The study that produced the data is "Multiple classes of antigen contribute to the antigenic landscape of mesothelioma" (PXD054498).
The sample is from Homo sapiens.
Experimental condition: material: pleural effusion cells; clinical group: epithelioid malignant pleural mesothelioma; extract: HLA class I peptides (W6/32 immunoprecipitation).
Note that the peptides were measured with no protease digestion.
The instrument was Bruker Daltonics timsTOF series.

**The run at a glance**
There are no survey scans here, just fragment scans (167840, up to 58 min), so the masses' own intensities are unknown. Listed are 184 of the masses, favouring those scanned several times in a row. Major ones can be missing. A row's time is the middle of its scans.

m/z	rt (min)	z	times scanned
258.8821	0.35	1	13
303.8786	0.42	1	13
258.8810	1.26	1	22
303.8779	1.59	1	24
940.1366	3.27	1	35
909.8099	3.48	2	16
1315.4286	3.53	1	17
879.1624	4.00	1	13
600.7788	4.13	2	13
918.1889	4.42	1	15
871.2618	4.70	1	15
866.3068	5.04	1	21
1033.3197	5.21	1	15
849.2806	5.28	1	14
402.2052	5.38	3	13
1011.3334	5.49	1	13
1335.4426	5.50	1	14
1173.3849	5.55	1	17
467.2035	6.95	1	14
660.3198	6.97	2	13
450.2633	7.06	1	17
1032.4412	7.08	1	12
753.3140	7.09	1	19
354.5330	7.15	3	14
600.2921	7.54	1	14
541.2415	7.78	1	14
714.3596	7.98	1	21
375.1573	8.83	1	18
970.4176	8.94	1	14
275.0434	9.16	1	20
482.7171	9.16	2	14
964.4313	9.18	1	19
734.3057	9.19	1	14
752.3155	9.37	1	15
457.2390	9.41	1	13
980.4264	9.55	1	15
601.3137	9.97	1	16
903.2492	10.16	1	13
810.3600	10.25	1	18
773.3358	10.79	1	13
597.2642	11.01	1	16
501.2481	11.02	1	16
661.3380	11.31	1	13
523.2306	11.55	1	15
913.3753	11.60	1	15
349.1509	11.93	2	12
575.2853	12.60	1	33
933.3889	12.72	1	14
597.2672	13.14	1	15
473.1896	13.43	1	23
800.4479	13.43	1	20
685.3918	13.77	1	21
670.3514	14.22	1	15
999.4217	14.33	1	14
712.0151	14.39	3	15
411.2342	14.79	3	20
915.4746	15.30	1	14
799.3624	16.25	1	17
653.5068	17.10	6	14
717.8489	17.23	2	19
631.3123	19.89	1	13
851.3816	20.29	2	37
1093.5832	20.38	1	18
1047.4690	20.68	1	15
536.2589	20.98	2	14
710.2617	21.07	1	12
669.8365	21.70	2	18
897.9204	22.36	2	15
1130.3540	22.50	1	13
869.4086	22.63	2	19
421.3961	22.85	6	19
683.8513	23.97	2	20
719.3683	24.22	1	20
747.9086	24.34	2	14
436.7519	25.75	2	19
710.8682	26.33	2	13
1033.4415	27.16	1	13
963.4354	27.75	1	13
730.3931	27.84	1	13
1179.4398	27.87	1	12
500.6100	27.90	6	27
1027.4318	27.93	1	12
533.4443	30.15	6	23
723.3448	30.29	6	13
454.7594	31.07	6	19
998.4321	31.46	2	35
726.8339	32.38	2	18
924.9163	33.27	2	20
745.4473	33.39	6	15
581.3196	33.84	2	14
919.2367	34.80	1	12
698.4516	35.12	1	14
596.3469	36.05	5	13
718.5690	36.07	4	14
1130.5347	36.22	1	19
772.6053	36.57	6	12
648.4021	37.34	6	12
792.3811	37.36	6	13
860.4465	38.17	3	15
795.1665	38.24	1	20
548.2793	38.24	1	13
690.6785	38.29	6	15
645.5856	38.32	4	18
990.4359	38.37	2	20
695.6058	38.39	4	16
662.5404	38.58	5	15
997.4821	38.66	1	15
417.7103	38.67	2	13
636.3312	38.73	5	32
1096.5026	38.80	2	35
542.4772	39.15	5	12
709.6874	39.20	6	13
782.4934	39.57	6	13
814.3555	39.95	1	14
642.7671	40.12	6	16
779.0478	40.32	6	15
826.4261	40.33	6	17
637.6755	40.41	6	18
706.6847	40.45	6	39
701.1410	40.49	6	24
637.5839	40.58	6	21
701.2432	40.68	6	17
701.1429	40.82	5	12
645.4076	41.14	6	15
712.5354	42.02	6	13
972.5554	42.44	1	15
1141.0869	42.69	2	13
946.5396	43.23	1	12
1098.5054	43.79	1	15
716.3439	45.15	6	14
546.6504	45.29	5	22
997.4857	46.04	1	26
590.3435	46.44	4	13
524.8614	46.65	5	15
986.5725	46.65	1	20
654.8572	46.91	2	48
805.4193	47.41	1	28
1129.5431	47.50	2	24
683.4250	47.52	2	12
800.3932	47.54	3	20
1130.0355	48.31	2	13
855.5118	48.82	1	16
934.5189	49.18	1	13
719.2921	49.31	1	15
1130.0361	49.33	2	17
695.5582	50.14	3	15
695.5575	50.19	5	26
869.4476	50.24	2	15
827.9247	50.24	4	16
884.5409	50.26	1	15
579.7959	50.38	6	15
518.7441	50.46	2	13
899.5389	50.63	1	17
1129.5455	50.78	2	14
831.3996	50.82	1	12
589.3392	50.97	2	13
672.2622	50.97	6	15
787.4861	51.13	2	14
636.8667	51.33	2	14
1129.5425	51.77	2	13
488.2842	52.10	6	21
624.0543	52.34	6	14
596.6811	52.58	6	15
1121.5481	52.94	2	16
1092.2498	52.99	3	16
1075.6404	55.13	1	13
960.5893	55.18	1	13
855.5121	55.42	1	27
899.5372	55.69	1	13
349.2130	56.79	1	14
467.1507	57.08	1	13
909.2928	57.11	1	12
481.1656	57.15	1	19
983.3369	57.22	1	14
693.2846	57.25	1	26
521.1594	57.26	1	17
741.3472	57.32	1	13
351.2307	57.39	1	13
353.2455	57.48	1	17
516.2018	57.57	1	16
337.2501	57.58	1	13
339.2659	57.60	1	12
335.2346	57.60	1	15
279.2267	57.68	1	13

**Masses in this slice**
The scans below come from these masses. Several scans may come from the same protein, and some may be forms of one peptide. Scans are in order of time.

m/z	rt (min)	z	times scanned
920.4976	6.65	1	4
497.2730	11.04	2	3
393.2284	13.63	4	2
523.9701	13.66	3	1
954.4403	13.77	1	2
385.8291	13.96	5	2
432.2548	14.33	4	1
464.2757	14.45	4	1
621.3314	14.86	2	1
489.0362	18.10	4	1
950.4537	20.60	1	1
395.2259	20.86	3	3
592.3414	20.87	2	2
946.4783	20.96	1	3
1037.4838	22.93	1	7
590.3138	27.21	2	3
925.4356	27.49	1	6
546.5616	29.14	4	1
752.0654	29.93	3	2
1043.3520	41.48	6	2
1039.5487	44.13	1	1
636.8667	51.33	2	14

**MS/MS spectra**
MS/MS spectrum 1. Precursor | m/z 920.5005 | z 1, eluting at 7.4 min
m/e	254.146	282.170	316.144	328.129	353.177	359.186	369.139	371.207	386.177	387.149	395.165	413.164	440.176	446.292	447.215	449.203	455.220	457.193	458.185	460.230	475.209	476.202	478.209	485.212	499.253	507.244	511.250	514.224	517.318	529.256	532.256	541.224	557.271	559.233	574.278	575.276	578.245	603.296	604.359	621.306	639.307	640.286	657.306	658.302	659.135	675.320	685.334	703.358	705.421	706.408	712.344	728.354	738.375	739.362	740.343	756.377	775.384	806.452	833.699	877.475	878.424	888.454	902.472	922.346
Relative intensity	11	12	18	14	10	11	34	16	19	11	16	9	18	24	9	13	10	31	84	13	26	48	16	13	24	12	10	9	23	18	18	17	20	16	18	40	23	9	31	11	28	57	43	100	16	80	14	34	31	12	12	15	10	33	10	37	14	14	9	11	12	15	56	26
Rank 1: NTTSAVTVK - firm
Protein: Large ribosomal subunit protein eL43 (RPL37A, P61513)
Annotation: {"y4+": 446.29, "y6+": 604.36, "y8+": 806.45, "b5+": 475.21, "b6+": 574.28, "b7+": 675.32, "b4-NH3+": 387.15, "b5-H2O+": 457.19, "b5-NH3+": 458.19, "b7-H2O+": 657.31, "b7-NH3+": 658.30, "b8-H2O+": 756.38, "a5+": 447.22, "internal TSAV": 359.19}

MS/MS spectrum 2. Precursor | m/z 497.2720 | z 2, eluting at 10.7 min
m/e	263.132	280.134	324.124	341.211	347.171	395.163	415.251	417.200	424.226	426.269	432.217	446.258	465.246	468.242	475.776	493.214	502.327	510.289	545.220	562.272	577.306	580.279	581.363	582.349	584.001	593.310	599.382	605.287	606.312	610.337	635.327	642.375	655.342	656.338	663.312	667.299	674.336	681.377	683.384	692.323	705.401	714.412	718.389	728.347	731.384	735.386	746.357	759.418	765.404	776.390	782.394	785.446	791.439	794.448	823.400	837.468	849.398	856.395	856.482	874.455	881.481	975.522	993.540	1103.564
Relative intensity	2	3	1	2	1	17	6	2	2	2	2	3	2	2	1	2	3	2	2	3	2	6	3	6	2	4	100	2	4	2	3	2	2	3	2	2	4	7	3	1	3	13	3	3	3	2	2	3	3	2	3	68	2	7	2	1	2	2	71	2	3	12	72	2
Rank 1: HAADPIITR - firm
Protein: ADP-ribose pyrophosphatase, mitochondrial (NUDT9, Q9BW91)
Annotation: {"y4+": 502.33, "y5+": 599.38, "y6+": 714.41, "y7+": 785.45, "y8+": 856.48, "b3+": 280.13, "b4+": 395.16, "b6+": 605.29, "b7+": 718.39, "y5-H2O+": 581.36, "y5-NH3+": 582.35, "a6+": 577.31, "p+": 993.54}

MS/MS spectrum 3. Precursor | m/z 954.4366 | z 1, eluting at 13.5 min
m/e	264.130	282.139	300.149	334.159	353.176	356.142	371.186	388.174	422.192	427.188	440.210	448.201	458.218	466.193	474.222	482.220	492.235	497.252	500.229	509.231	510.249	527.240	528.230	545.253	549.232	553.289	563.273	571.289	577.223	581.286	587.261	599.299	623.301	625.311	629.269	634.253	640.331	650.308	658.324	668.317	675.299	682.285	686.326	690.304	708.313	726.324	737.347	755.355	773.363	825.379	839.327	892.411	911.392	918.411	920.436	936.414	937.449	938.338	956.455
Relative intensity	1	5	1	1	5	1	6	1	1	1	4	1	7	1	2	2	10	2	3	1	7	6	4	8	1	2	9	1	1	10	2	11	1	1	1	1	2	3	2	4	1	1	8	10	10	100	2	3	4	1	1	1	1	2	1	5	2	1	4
Rank 1: EVPTTASSY - firm
Protein: Conserved oligomeric Golgi complex subunit 2 (COG2, Q14746)
Annotation: {"y3+": 356.14, "y4+": 427.19, "y5+": 528.23, "y6+": 629.27, "y7+": 726.32, "y8+": 825.38, "b6+": 599.30, "b7+": 686.33, "b8+": 773.36, "y7-H2O+": 708.31, "b5-H2O+": 510.25, "b6-H2O+": 581.29, "b7-H2O+": 668.32, "b8-H2O+": 755.36, "p-H2O+": 936.41, "internal PTT-H2O": 282.14, "internal PTT": 300.15, "internal PTTA": 371.19, "internal PTTAS": 458.22, "internal PTTASS": 545.25}

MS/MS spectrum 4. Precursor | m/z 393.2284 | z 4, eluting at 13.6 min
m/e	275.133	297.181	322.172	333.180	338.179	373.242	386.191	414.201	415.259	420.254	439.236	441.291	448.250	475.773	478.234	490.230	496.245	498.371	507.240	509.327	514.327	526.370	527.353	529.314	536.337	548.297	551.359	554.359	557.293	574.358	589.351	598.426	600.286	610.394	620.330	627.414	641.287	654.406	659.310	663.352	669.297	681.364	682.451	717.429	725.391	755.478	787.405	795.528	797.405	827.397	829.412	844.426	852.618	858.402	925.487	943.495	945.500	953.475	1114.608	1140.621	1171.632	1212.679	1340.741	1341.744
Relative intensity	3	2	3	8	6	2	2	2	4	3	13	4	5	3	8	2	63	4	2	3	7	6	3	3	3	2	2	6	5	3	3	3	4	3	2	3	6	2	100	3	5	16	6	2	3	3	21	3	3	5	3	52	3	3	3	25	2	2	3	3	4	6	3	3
Rank 1: TKKVGIVGKYGTRY - firm
Protein: Large ribosomal subunit protein eL43 (RPL37A, P61513)
Annotation: {"y2+": 338.18, "y3+": 439.24, "y4+": 496.25, "y5+": 659.31, "y6+": 787.41, "y7+": 844.43, "y8+": 943.50, "y10++": 557.29, "y11+": 1212.68, "y12+": 1340.74, "b5+": 514.33, "b6+": 627.41, "y4-H2O+": 478.23, "y5-H2O+": 641.29, "y7-NH3+": 827.40, "y7-NH3++": 414.20, "y8-H2O+": 925.49, "y10-H2O++": 548.30, "b6-NH3+": 610.39, "b10-NH3++": 529.31, "internal VGKY": 448.25, "y12+ iso1": 1341.74}

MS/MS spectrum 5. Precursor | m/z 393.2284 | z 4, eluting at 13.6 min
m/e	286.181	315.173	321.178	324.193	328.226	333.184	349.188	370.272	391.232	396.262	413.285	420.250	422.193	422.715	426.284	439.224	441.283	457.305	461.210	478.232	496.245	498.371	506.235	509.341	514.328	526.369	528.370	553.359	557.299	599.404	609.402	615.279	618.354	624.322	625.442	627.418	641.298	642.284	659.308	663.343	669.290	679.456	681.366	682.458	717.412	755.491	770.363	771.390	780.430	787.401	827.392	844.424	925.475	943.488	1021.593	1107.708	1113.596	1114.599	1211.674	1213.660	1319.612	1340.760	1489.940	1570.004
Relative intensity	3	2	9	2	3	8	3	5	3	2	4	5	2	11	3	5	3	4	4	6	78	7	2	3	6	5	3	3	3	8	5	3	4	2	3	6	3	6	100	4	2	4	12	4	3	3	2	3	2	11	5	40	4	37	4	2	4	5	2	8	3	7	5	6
Same precursor as scan 4 and at about the same time. Shared peaks include scan 4's b6+, y4+, y5+, y6+, y7+, y8+, y10++ and y12+.
Rank 1: TKKVGIVGKYGTRY - firm
Protein: Large ribosomal subunit protein eL43 (RPL37A, P61513)
Annotation: {"y3+": 439.22, "y4+": 496.25, "y5+": 659.31, "y6+": 787.40, "y7+": 844.42, "y7++": 422.72, "y8+": 943.49, "y8+++": 315.17, "y10+": 1113.60, "y10++": 557.30, "y12+": 1340.76, "b4+": 457.31, "b5+": 514.33, "b6+": 627.42, "y3-NH3+": 422.19, "y4-H2O+": 478.23, "y5-H2O+": 641.30, "y5-NH3+": 642.28, "y6-NH3+": 770.36, "y7-NH3+": 827.39, "y8-H2O+": 925.48, "b6-H2O+": 609.40, "internal GKY": 349.19, "internal KKVG": 413.29, "y10+ iso1": 1114.60}

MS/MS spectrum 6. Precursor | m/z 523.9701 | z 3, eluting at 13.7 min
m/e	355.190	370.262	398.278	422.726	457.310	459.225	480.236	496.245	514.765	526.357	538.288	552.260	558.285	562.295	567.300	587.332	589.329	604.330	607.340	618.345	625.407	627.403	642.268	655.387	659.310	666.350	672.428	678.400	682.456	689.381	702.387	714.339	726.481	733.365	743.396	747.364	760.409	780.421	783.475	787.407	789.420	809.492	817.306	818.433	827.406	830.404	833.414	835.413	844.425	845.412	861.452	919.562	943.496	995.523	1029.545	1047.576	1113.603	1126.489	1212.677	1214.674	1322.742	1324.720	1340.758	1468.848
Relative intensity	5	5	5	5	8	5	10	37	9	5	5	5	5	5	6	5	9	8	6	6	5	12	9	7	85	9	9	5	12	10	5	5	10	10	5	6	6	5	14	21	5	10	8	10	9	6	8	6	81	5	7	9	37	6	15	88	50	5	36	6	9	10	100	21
The same neutral mass as scan 4, at another charge and at about the same time. Recurring here: scan 4's b6+, y4+, y5+, y6+, y7+, y8+, y11+ and y12+.
Rank 1: TKKVGIVGKYGTRY - firm
Protein: Large ribosomal subunit protein eL43 (RPL37A, P61513)
Annotation: {"y4+": 496.25, "y5+": 659.31, "y6+": 787.41, "y7+": 844.43, "y7++": 422.73, "y8+": 943.50, "y10+": 1113.60, "y11+": 1212.68, "y12+": 1340.76, "y13+": 1468.85, "b4+": 457.31, "b6+": 627.40, "b7+": 726.48, "y7-NH3+": 827.41, "y12-H2O+": 1322.74, "internal KVGI": 398.28}

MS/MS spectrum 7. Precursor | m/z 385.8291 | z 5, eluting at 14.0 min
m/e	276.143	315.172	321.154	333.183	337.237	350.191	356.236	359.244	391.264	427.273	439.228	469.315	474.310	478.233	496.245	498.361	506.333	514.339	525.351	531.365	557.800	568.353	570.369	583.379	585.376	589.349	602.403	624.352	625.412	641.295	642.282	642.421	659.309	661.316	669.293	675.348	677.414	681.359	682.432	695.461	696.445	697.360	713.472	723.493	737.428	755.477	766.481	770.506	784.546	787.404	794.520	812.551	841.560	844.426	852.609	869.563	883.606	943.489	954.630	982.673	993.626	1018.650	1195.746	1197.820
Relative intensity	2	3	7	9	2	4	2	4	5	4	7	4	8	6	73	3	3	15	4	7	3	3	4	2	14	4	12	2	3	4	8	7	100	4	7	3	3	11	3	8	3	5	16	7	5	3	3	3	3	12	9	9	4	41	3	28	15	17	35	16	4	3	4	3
Against scan 6, the neutral mass is about 355.22 Da heavier. Shared peaks include scan 6's y4+, y5+, y6+, y7+ and y8+.
Rank 1: AKRTKKVGIVGKYGTRY - firm
Protein: Large ribosomal subunit protein eL43 (RPL37A, P61513)
Annotation: {"y3+": 439.23, "y4+": 496.25, "y5+": 659.31, "y6+": 787.40, "y7+": 844.43, "y8+": 943.49, "y8+++": 315.17, "b3+": 356.24, "b5+": 585.38, "b6+": 713.47, "b7+": 812.55, "b8+": 869.56, "b9+": 982.67, "y2-NH3+": 321.15, "y4-H2O+": 478.23, "y5-H2O+": 641.30, "y5-NH3+": 642.28, "b5-NH3+": 568.35, "b6-H2O+": 695.46, "b6-NH3+": 696.45, "b7-H2O+": 794.52, "b12-NH3++": 625.41, "a7+": 784.55, "a8+": 841.56, "internal KRTK": 514.34}

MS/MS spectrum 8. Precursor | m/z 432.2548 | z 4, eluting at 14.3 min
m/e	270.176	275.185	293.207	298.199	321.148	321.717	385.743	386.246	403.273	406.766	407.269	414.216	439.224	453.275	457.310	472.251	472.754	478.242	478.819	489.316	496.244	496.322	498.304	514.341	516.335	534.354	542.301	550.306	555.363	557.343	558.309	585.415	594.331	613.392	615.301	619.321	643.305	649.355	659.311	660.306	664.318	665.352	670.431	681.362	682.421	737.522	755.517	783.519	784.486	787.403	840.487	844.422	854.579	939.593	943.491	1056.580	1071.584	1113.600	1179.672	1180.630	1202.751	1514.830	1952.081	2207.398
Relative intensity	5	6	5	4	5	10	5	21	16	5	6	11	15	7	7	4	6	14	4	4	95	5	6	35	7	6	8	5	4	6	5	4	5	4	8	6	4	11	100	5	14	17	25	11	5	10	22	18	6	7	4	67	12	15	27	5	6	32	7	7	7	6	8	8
Relative to scan 6, this peptide measures about 156.10 Da heavier. The peaks in common include that scan's y4+, y5+, y6+, y7+, y8+ and y10+. Shifted by that mass: scan 6's b6+ to 783.52 (b7+ here).
Rank 1: RTKKVGIVGKYGTRY - firm
Protein: Large ribosomal subunit protein eL43 (RPL37A, P61513)
Annotation: {"y3+": 439.22, "y4+": 496.24, "y5+": 659.31, "y6+": 787.40, "y7+": 844.42, "y8+": 943.49, "y8++": 472.25, "y9+": 1056.58, "y10+": 1113.60, "b3+": 386.25, "b4+": 514.34, "b6+": 670.43, "b7+": 783.52, "b9+": 939.59, "b10++": 534.35, "y2-NH3+": 321.15, "y4-H2O+": 478.24, "b4-H2O+": 496.32, "b5-H2O++": 298.20, "a7+": 755.52, "internal VGI": 270.18, "internal TKKV": 457.31, "y5+ iso1": 660.31}

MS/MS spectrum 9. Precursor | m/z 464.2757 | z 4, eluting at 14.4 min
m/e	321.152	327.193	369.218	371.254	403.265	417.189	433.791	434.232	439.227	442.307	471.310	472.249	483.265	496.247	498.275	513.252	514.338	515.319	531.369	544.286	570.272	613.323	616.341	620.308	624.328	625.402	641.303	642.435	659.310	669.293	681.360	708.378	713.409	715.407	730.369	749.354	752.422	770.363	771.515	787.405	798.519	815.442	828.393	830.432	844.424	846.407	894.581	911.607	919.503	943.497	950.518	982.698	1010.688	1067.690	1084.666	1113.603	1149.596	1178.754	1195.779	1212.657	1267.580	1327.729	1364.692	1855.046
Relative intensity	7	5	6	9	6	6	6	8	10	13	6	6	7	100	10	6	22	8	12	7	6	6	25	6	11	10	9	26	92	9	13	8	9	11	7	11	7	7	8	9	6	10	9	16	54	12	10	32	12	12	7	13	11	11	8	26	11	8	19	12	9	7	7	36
Against scan 7, this peptide measures about 71.04 Da lighter. Recurring here: that scan's y3+, y4+, y5+, y6+, y7+ and y8+. Moved by the same mass: that scan's b5+ to 514.34 (b4+ here), b6+ to 642.44 (b5+ here), b8+ to 798.52 (b7+ here).
Rank 1: KRTKKVGIVGKYGTRY - firm
Protein: Large ribosomal subunit protein eL43 (RPL37A, P61513)
Annotation: {"y3+": 439.23, "y4+": 496.25, "y5+": 659.31, "y6+": 787.41, "y7+": 844.42, "y8+": 943.50, "y8++": 472.25, "y10+": 1113.60, "y11+": 1212.66, "b4+": 514.34, "b5+": 642.44, "b6++": 371.25, "b7+": 798.52, "b8+": 911.61, "b9+": 1010.69, "b10+": 1067.69, "b11+": 1195.78, "y2-NH3+": 321.15, "y5-H2O+": 641.30, "y6-NH3+": 770.36, "b3-NH3+": 369.22, "b5-NH3+": 625.40, "b8-NH3+": 894.58, "b11-NH3+": 1178.75}

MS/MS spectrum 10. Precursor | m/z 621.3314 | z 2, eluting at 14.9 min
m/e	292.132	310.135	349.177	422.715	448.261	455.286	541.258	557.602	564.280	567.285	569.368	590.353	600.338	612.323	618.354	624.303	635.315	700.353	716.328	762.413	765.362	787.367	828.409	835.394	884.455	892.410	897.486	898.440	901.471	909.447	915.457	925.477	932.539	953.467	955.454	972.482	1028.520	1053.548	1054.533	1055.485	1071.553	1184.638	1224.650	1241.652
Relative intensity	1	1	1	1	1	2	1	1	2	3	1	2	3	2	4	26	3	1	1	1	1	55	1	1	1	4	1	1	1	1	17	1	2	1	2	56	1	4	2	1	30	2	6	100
Rank 1: GIVGKYGTRYGA - firm
Protein: Large ribosomal subunit protein eL43 (RPL37A, P61513)
Annotation: {"y3+": 310.14, "y5+": 567.29, "y6+": 624.30, "y7+": 787.37, "y8+": 915.46, "y9+": 972.48, "y10+": 1071.55, "y11+": 1184.64, "b5+": 455.29, "b6+": 618.35, "b9+": 932.54, "y3-H2O+": 292.13, "y8-NH3+": 898.44, "y9-NH3+": 955.45, "y10-H2O+": 1053.55, "y10-NH3+": 1054.53, "b6-H2O+": 600.34, "a6+": 590.35, "p-H2O++": 612.32, "p+": 1241.65}

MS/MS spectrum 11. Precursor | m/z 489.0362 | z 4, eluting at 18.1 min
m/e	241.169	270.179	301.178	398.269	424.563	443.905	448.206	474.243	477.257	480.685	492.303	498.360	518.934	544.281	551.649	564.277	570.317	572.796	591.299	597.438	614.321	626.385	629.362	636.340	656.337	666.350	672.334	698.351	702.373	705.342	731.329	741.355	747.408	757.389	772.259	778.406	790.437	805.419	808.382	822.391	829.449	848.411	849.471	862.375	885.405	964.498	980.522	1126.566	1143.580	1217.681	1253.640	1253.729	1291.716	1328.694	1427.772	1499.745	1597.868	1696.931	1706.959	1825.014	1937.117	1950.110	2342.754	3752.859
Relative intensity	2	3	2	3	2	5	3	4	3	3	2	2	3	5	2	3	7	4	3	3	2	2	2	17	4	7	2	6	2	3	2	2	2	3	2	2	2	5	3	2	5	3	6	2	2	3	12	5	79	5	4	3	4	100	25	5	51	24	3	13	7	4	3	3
Rank 1: KKVGIVGKYGTRYGASLR - firm
Protein: Large ribosomal subunit protein eL43 (RPL37A, P61513)
Annotation: {"y6+": 666.35, "y9+": 980.52, "y10+": 1143.58, "y11++": 636.34, "y11+++": 424.56, "y12+": 1328.69, "y13+": 1427.77, "y15+": 1597.87, "y16+": 1696.93, "y17+": 1825.01, "y7-NH3+": 805.42, "y12-NH3++": 656.34, "y15-H2O++": 790.44, "internal VGI": 270.18, "internal KVGI": 398.27}

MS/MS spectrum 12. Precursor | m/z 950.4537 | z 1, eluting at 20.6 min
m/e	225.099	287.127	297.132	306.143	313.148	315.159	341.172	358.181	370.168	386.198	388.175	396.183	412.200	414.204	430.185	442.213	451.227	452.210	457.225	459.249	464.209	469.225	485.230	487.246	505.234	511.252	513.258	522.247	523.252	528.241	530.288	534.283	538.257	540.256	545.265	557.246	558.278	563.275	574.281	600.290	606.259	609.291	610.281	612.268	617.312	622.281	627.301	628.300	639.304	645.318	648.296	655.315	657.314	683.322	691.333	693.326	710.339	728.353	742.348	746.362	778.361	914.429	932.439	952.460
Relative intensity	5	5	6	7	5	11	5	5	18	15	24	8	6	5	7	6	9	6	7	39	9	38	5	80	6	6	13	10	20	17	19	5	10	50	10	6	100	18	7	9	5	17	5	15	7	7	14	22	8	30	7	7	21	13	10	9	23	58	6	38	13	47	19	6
Rank 1: TASQVASTW - firm
Protein: Phosphatidylinositol-binding clathrin assembly protein (PICALM, Q13492)
Annotation: {"y2+": 306.14, "y4+": 464.21, "y5+": 563.28, "y6+": 691.33, "y7+": 778.36, "b4+": 388.18, "b5+": 487.25, "b6+": 558.28, "b7+": 645.32, "b8+": 746.36, "y5-H2O+": 545.27, "b4-H2O+": 370.17, "b5-H2O+": 469.23, "b7-H2O+": 627.30, "b7-NH3+": 628.30, "b8-H2O+": 728.35, "a5+": 459.25, "a6+": 530.29, "a7+": 617.31, "p-H2O+": 932.44, "internal ASQ": 287.13, "internal SQV": 315.16, "internal ASQV": 386.20}

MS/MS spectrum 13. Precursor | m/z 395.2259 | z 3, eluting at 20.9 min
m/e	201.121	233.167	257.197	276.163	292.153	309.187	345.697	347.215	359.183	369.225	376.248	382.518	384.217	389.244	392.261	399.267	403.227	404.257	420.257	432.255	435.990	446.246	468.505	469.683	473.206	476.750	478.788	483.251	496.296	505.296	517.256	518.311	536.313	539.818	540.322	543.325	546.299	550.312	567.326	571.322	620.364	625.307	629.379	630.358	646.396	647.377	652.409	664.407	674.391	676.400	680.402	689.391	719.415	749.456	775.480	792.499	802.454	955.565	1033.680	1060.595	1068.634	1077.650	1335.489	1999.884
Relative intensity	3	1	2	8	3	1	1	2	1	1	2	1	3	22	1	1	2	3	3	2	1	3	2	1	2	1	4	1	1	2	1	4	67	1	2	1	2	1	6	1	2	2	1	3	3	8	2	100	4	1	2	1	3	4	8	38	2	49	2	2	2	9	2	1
Rank 1: DIYKKFLTR - good
Protein: Phosphatidylinositol-binding clathrin assembly protein (PICALM, Q13492)
Annotation: {"y2+": 276.16, "y3+": 389.24, "y4+": 536.31, "y5+": 664.41, "y6+": 792.50, "y7+": 955.57, "y8+": 1068.63, "y4-H2O+": 518.31, "y5-H2O+": 646.40, "y5-NH3+": 647.38, "y6-NH3+": 775.48, "b5-H2O+": 630.36, "b7-NH3++": 446.25, "a2+": 201.12, "internal KK": 257.20, "internal KKF": 404.26, "internal YKK": 420.26, "internal YKKF": 567.33}

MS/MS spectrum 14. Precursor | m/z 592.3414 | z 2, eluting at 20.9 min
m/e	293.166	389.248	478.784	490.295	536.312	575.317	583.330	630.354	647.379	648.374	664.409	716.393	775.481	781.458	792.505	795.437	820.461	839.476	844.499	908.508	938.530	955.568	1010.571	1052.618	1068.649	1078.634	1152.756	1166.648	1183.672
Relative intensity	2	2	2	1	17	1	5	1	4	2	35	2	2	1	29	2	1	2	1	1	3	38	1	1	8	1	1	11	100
Same neutral mass as scan 13, at another charge and at about the same time. Recurring here: that scan's y3+, y4+, y5+, y6+, y7+ and y8+.
Rank 1: DIYKKFLTR - firm
Protein: Phosphatidylinositol-binding clathrin assembly protein (PICALM, Q13492)
Annotation: {"y3+": 389.25, "y4+": 536.31, "y5+": 664.41, "y6+": 792.51, "y7+": 955.57, "y8+": 1068.65, "b5+": 648.37, "b6+": 795.44, "b7+": 908.51, "y5-NH3+": 647.38, "y6-NH3+": 775.48, "y7-NH3+": 938.53, "b5-H2O+": 630.35, "p-H2O++": 583.33, "p+": 1183.67, "internal KFLT": 490.30}

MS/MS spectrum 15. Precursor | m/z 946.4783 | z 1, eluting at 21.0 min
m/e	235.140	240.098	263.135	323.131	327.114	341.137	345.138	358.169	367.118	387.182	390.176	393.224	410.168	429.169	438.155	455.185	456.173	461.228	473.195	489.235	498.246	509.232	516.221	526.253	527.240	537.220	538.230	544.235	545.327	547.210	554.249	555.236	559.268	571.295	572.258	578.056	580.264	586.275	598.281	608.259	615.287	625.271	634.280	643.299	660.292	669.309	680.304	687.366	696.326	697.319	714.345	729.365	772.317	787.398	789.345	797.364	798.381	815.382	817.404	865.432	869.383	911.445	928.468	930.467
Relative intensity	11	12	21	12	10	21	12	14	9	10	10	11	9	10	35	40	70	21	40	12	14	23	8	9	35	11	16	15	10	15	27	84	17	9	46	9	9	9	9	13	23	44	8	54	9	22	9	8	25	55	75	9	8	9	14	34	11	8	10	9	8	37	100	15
Rank 1: QQTDVAATL - firm
Protein: GPI ethanolamine phosphate transferase 2, catalytic subunit (PIGG, Q5H8A4)
Annotation: {"b3+": 358.17, "b4+": 473.20, "b5+": 572.26, "b6+": 643.30, "b8+": 815.38, "b4-H2O+": 455.19, "b4-NH3+": 456.17, "b5-H2O+": 554.25, "b5-NH3+": 555.24, "b7-H2O+": 696.33, "a8+": 787.40, "p-H2O+": 928.47, "internal QTD": 345.14, "internal TDVA": 387.18}

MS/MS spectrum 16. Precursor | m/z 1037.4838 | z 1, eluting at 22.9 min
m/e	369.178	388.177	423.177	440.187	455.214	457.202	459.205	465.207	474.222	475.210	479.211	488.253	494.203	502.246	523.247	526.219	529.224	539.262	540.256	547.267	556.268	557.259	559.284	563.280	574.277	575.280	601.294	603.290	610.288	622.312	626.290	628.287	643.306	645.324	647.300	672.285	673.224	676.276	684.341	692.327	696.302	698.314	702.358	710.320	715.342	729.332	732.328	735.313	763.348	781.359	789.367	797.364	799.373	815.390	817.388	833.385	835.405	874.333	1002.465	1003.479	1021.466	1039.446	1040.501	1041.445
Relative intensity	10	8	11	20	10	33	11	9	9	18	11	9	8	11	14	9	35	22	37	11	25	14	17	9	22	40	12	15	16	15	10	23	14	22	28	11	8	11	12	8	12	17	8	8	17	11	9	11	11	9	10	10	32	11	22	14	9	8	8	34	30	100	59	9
Relative to scan 12, the neutral mass is about 87.03 Da heavier. Shared peaks include scan 12's y5+. Moved by the same mass: that scan's b4+ to 475.21 (b5+ here), b5+ to 574.28 (b6+ here), b6+ to 645.32 (b7+ here), b8+ to 833.39 (b9+ here).
Rank 1: STASQVASTW - firm
Protein: Phosphatidylinositol-binding clathrin assembly protein (PICALM, Q13492)
Annotation: {"y5+": 563.28, "b5+": 475.21, "b6+": 574.28, "b7+": 645.32, "b8+": 732.33, "b9+": 833.39, "b5-H2O+": 457.20, "b6-H2O+": 556.27, "b6-NH3+": 557.26, "b7-NH3+": 628.29, "b8-NH3+": 715.34, "b9-H2O+": 815.39}

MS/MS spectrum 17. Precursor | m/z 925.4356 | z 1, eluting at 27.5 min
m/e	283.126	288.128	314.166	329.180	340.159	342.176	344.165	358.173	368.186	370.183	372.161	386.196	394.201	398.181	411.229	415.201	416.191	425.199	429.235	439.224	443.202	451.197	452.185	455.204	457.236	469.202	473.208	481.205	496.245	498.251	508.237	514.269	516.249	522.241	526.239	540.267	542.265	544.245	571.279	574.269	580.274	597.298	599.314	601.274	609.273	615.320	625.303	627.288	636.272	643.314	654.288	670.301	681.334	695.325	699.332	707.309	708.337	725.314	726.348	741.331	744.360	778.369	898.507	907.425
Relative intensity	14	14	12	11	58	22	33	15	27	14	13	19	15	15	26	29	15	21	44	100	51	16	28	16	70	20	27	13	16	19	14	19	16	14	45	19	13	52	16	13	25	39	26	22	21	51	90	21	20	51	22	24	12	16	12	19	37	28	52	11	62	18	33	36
Rank 1: TVAGGAWTY - firm
Protein: Large ribosomal subunit protein eL43 (RPL37A, P61513)
Annotation: {"y2+": 283.13, "y3+": 469.20, "y6+": 654.29, "y7+": 725.31, "b4+": 329.18, "b5+": 386.20, "b6+": 457.24, "b7+": 643.31, "b8+": 744.36, "y3-H2O+": 451.20, "y6-H2O+": 636.27, "y7-H2O+": 707.31, "b5-H2O+": 368.19, "b6-H2O+": 439.22, "b7-H2O+": 625.30, "b8-H2O+": 726.35, "a6+": 429.24, "a7+": 615.32, "p-H2O+": 907.43, "internal GGAW": 372.16, "internal GAWT": 416.19}

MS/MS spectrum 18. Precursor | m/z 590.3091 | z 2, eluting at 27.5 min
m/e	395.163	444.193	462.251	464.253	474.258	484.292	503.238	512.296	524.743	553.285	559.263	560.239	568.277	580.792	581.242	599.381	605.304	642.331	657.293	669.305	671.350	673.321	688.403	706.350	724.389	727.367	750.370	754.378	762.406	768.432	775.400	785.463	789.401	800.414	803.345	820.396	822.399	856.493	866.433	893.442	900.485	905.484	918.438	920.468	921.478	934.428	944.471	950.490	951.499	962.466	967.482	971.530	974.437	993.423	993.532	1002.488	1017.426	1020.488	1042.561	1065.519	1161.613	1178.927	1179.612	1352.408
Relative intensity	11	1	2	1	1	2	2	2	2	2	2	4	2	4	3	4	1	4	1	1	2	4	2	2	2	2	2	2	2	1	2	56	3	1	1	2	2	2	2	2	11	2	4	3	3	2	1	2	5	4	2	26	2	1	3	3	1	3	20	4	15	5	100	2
Against scan 2, the neutral mass is about 186.07 Da heavier. Recurring here: scan 2's b4+. Shifted by that mass: that scan's y4+ to 688.40 (y5+ here), y5+ to 785.46 (y6+ here), y6+ to 900.49 (y7+ here), y7+ to 971.53 (y8+ here), y8+ to 1042.56 (y9+ here).
Rank 1: HAADPIITRW - firm
Protein: ADP-ribose pyrophosphatase, mitochondrial (NUDT9, Q9BW91)
Annotation: {"y3+": 462.25, "y5+": 688.40, "y6+": 785.46, "y7+": 900.49, "y8+": 971.53, "y9+": 1042.56, "b4+": 395.16, "b6+": 605.30, "y6-NH3+": 768.43, "p+": 1179.61}

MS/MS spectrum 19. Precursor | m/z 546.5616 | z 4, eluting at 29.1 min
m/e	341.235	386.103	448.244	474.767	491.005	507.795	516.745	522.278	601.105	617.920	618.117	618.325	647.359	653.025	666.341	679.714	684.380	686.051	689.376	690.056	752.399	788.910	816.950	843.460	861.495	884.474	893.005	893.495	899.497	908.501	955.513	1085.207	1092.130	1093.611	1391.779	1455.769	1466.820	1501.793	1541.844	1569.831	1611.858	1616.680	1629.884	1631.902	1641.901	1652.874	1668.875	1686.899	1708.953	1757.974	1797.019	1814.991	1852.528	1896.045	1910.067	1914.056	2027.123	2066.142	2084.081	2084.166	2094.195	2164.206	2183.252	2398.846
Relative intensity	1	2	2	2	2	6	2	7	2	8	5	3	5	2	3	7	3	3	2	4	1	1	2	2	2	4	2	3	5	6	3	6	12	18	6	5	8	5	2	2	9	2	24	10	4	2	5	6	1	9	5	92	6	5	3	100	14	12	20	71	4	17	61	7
Rank 1: VGIVGKYGTRYGASLRKMVK - good
Protein: Large ribosomal subunit protein eL43 (RPL37A, P61513)
Annotation: {"y13+": 1466.82, "y14+": 1629.88, "y15+": 1757.97, "y16+": 1814.99, "y17+": 1914.06, "y18+": 2027.12, "y19+": 2084.17, "b19+++": 679.71, "y14-H2O+": 1611.86, "y16-NH3++": 899.50, "y17-H2O+": 1896.05, "y19-H2O+": 2066.14, "p++": 1092.13, "p+": 2183.25}

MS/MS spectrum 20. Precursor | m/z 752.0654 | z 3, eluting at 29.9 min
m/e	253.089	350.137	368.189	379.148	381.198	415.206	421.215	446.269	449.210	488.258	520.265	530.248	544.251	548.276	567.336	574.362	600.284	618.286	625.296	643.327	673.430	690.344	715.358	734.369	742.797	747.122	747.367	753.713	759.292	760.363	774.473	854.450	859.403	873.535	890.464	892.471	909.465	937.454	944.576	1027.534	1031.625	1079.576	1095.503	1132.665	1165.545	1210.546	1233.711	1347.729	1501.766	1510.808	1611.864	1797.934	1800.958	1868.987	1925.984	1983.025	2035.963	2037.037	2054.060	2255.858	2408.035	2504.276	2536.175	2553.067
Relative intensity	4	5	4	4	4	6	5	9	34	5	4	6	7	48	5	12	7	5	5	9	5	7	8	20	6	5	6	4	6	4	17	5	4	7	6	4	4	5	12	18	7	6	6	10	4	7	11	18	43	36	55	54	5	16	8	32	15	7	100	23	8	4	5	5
Relative to scan 17, the neutral mass is about 1328.75 Da heavier. Recurring here: that scan's b7+. Moved by the same mass: scan 17's y2+ to 1611.86 (y15+ here), y3+ to 1797.93 (y16+ here), y6+ to 1983.03 (y19+ here), y7+ to 2054.06 (y20+ here).
Rank 1: TVAGGAWTYNTTSAVTVKSAIR - firm
Protein: Large ribosomal subunit protein eL43 (RPL37A, P61513)
Annotation: {"y4+": 446.27, "y5+": 574.36, "y6+": 673.43, "y7+": 774.47, "y8+": 873.54, "y9+": 944.58, "y10+": 1031.63, "y11+": 1132.67, "y12+": 1233.71, "y13+": 1347.73, "y14+": 1510.81, "y15+": 1611.86, "y16+": 1797.93, "y17+": 1868.99, "y18+": 1925.98, "y19+": 1983.03, "y20+": 2054.06, "y20++": 1027.53, "b7+": 643.33, "y16-H2O++": 890.46, "y20-NH3+": 2037.04, "b5-H2O+": 368.19, "b7-H2O+": 625.30}

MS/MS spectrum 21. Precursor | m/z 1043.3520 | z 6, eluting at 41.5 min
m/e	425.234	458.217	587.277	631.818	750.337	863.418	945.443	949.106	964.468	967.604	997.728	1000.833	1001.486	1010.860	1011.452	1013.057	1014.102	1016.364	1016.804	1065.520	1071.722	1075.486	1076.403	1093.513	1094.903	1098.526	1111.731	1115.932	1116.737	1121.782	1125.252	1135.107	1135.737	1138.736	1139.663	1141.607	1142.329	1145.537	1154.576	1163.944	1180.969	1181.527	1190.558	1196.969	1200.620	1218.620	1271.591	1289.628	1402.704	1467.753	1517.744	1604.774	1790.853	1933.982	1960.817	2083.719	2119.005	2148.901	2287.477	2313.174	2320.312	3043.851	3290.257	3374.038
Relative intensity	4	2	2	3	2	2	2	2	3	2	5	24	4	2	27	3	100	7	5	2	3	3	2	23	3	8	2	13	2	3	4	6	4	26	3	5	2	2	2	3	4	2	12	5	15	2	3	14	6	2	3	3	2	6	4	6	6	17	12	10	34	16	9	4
Rank 1: no reliable match

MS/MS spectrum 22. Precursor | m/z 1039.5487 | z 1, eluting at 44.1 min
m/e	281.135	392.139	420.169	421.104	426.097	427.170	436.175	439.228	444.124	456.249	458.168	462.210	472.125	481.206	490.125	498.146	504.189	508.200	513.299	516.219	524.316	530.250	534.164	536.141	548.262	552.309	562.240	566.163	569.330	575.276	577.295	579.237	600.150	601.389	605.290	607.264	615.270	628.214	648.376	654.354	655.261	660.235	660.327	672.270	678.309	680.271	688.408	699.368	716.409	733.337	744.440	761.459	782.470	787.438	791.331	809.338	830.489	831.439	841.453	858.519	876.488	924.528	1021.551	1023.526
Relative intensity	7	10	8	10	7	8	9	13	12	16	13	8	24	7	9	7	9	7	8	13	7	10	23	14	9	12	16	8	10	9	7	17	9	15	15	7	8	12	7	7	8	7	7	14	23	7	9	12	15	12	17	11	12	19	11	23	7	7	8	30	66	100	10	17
Rank 1: DAIRLFAAY - firm
Protein: Phosphatidylinositol-binding clathrin assembly protein (PICALM, Q13492)
Annotation: {"y8+": 924.53, "b4+": 456.25, "b5+": 569.33, "b6+": 716.41, "b7+": 787.44, "b4-NH3+": 439.23, "b5-NH3+": 552.31, "b6-NH3+": 699.37, "b8-NH3+": 841.45, "a6+": 688.41, "p-H2O+": 1021.55}

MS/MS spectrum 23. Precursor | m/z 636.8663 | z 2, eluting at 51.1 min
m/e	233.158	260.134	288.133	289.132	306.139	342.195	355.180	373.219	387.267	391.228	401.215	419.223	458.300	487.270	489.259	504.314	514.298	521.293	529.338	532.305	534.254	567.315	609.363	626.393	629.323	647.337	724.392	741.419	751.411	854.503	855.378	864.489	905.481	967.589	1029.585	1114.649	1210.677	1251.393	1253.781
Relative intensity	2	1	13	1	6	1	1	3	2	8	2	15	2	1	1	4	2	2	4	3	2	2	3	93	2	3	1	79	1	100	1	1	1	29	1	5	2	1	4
Rank 1: unidentified

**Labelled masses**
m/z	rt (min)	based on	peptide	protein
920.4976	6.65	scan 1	NTTSAVTVK	RPL37A
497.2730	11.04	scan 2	HAADPIITR	NUDT9
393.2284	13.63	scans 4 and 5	TKKVGIVGKYGTRY	RPL37A
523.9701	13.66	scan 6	TKKVGIVGKYGTRY	RPL37A
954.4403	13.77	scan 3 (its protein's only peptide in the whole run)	EVPTTASSY	COG2 (rests on one peptide)
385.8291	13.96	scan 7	AKRTKKVGIVGKYGTRY	RPL37A
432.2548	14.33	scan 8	RTKKVGIVGKYGTRY	RPL37A
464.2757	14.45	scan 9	KRTKKVGIVGKYGTRY	RPL37A
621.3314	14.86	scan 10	GIVGKYGTRYGA	RPL37A
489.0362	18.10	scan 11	KKVGIVGKYGTRYGASLR	RPL37A
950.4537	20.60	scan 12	TASQVASTW	PICALM
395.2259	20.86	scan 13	DIYKKFLTR	PICALM
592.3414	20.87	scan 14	DIYKKFLTR	PICALM
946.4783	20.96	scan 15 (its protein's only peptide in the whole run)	QQTDVAATL	PIGG (rests on one peptide)
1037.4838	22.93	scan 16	STASQVASTW	PICALM
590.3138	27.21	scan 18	HAADPIITRW	NUDT9
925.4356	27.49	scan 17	TVAGGAWTY	RPL37A
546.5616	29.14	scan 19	VGIVGKYGTRYGASLRKMVK	RPL37A
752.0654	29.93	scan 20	TVAGGAWTYNTTSAVTVKSAIR	RPL37A
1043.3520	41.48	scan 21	unassigned	-
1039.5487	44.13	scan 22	DAIRLFAAY	PICALM
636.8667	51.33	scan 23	unassigned	-

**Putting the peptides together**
- Scans 1, 4, 5, 6, 7, 8, 9, 10, 11, 17, 19 and 20: 10 peptides of Large ribosomal subunit protein eL43 (RPL37A, P61513). These scans cover residues 2-27 and 63-84 of its 92 residues.
- Scans 2 and 18: 2 peptides of ADP-ribose pyrophosphatase, mitochondrial (NUDT9, Q9BW91). These scans cover residues 169-178 of its 350 residues.
- Scans 12, 13, 14, 16 and 22: 4 peptides of Phosphatidylinositol-binding clathrin assembly protein (PICALM, Q13492). These scans cover residues 203-211, 235-243 and 409-418 of its 652 residues.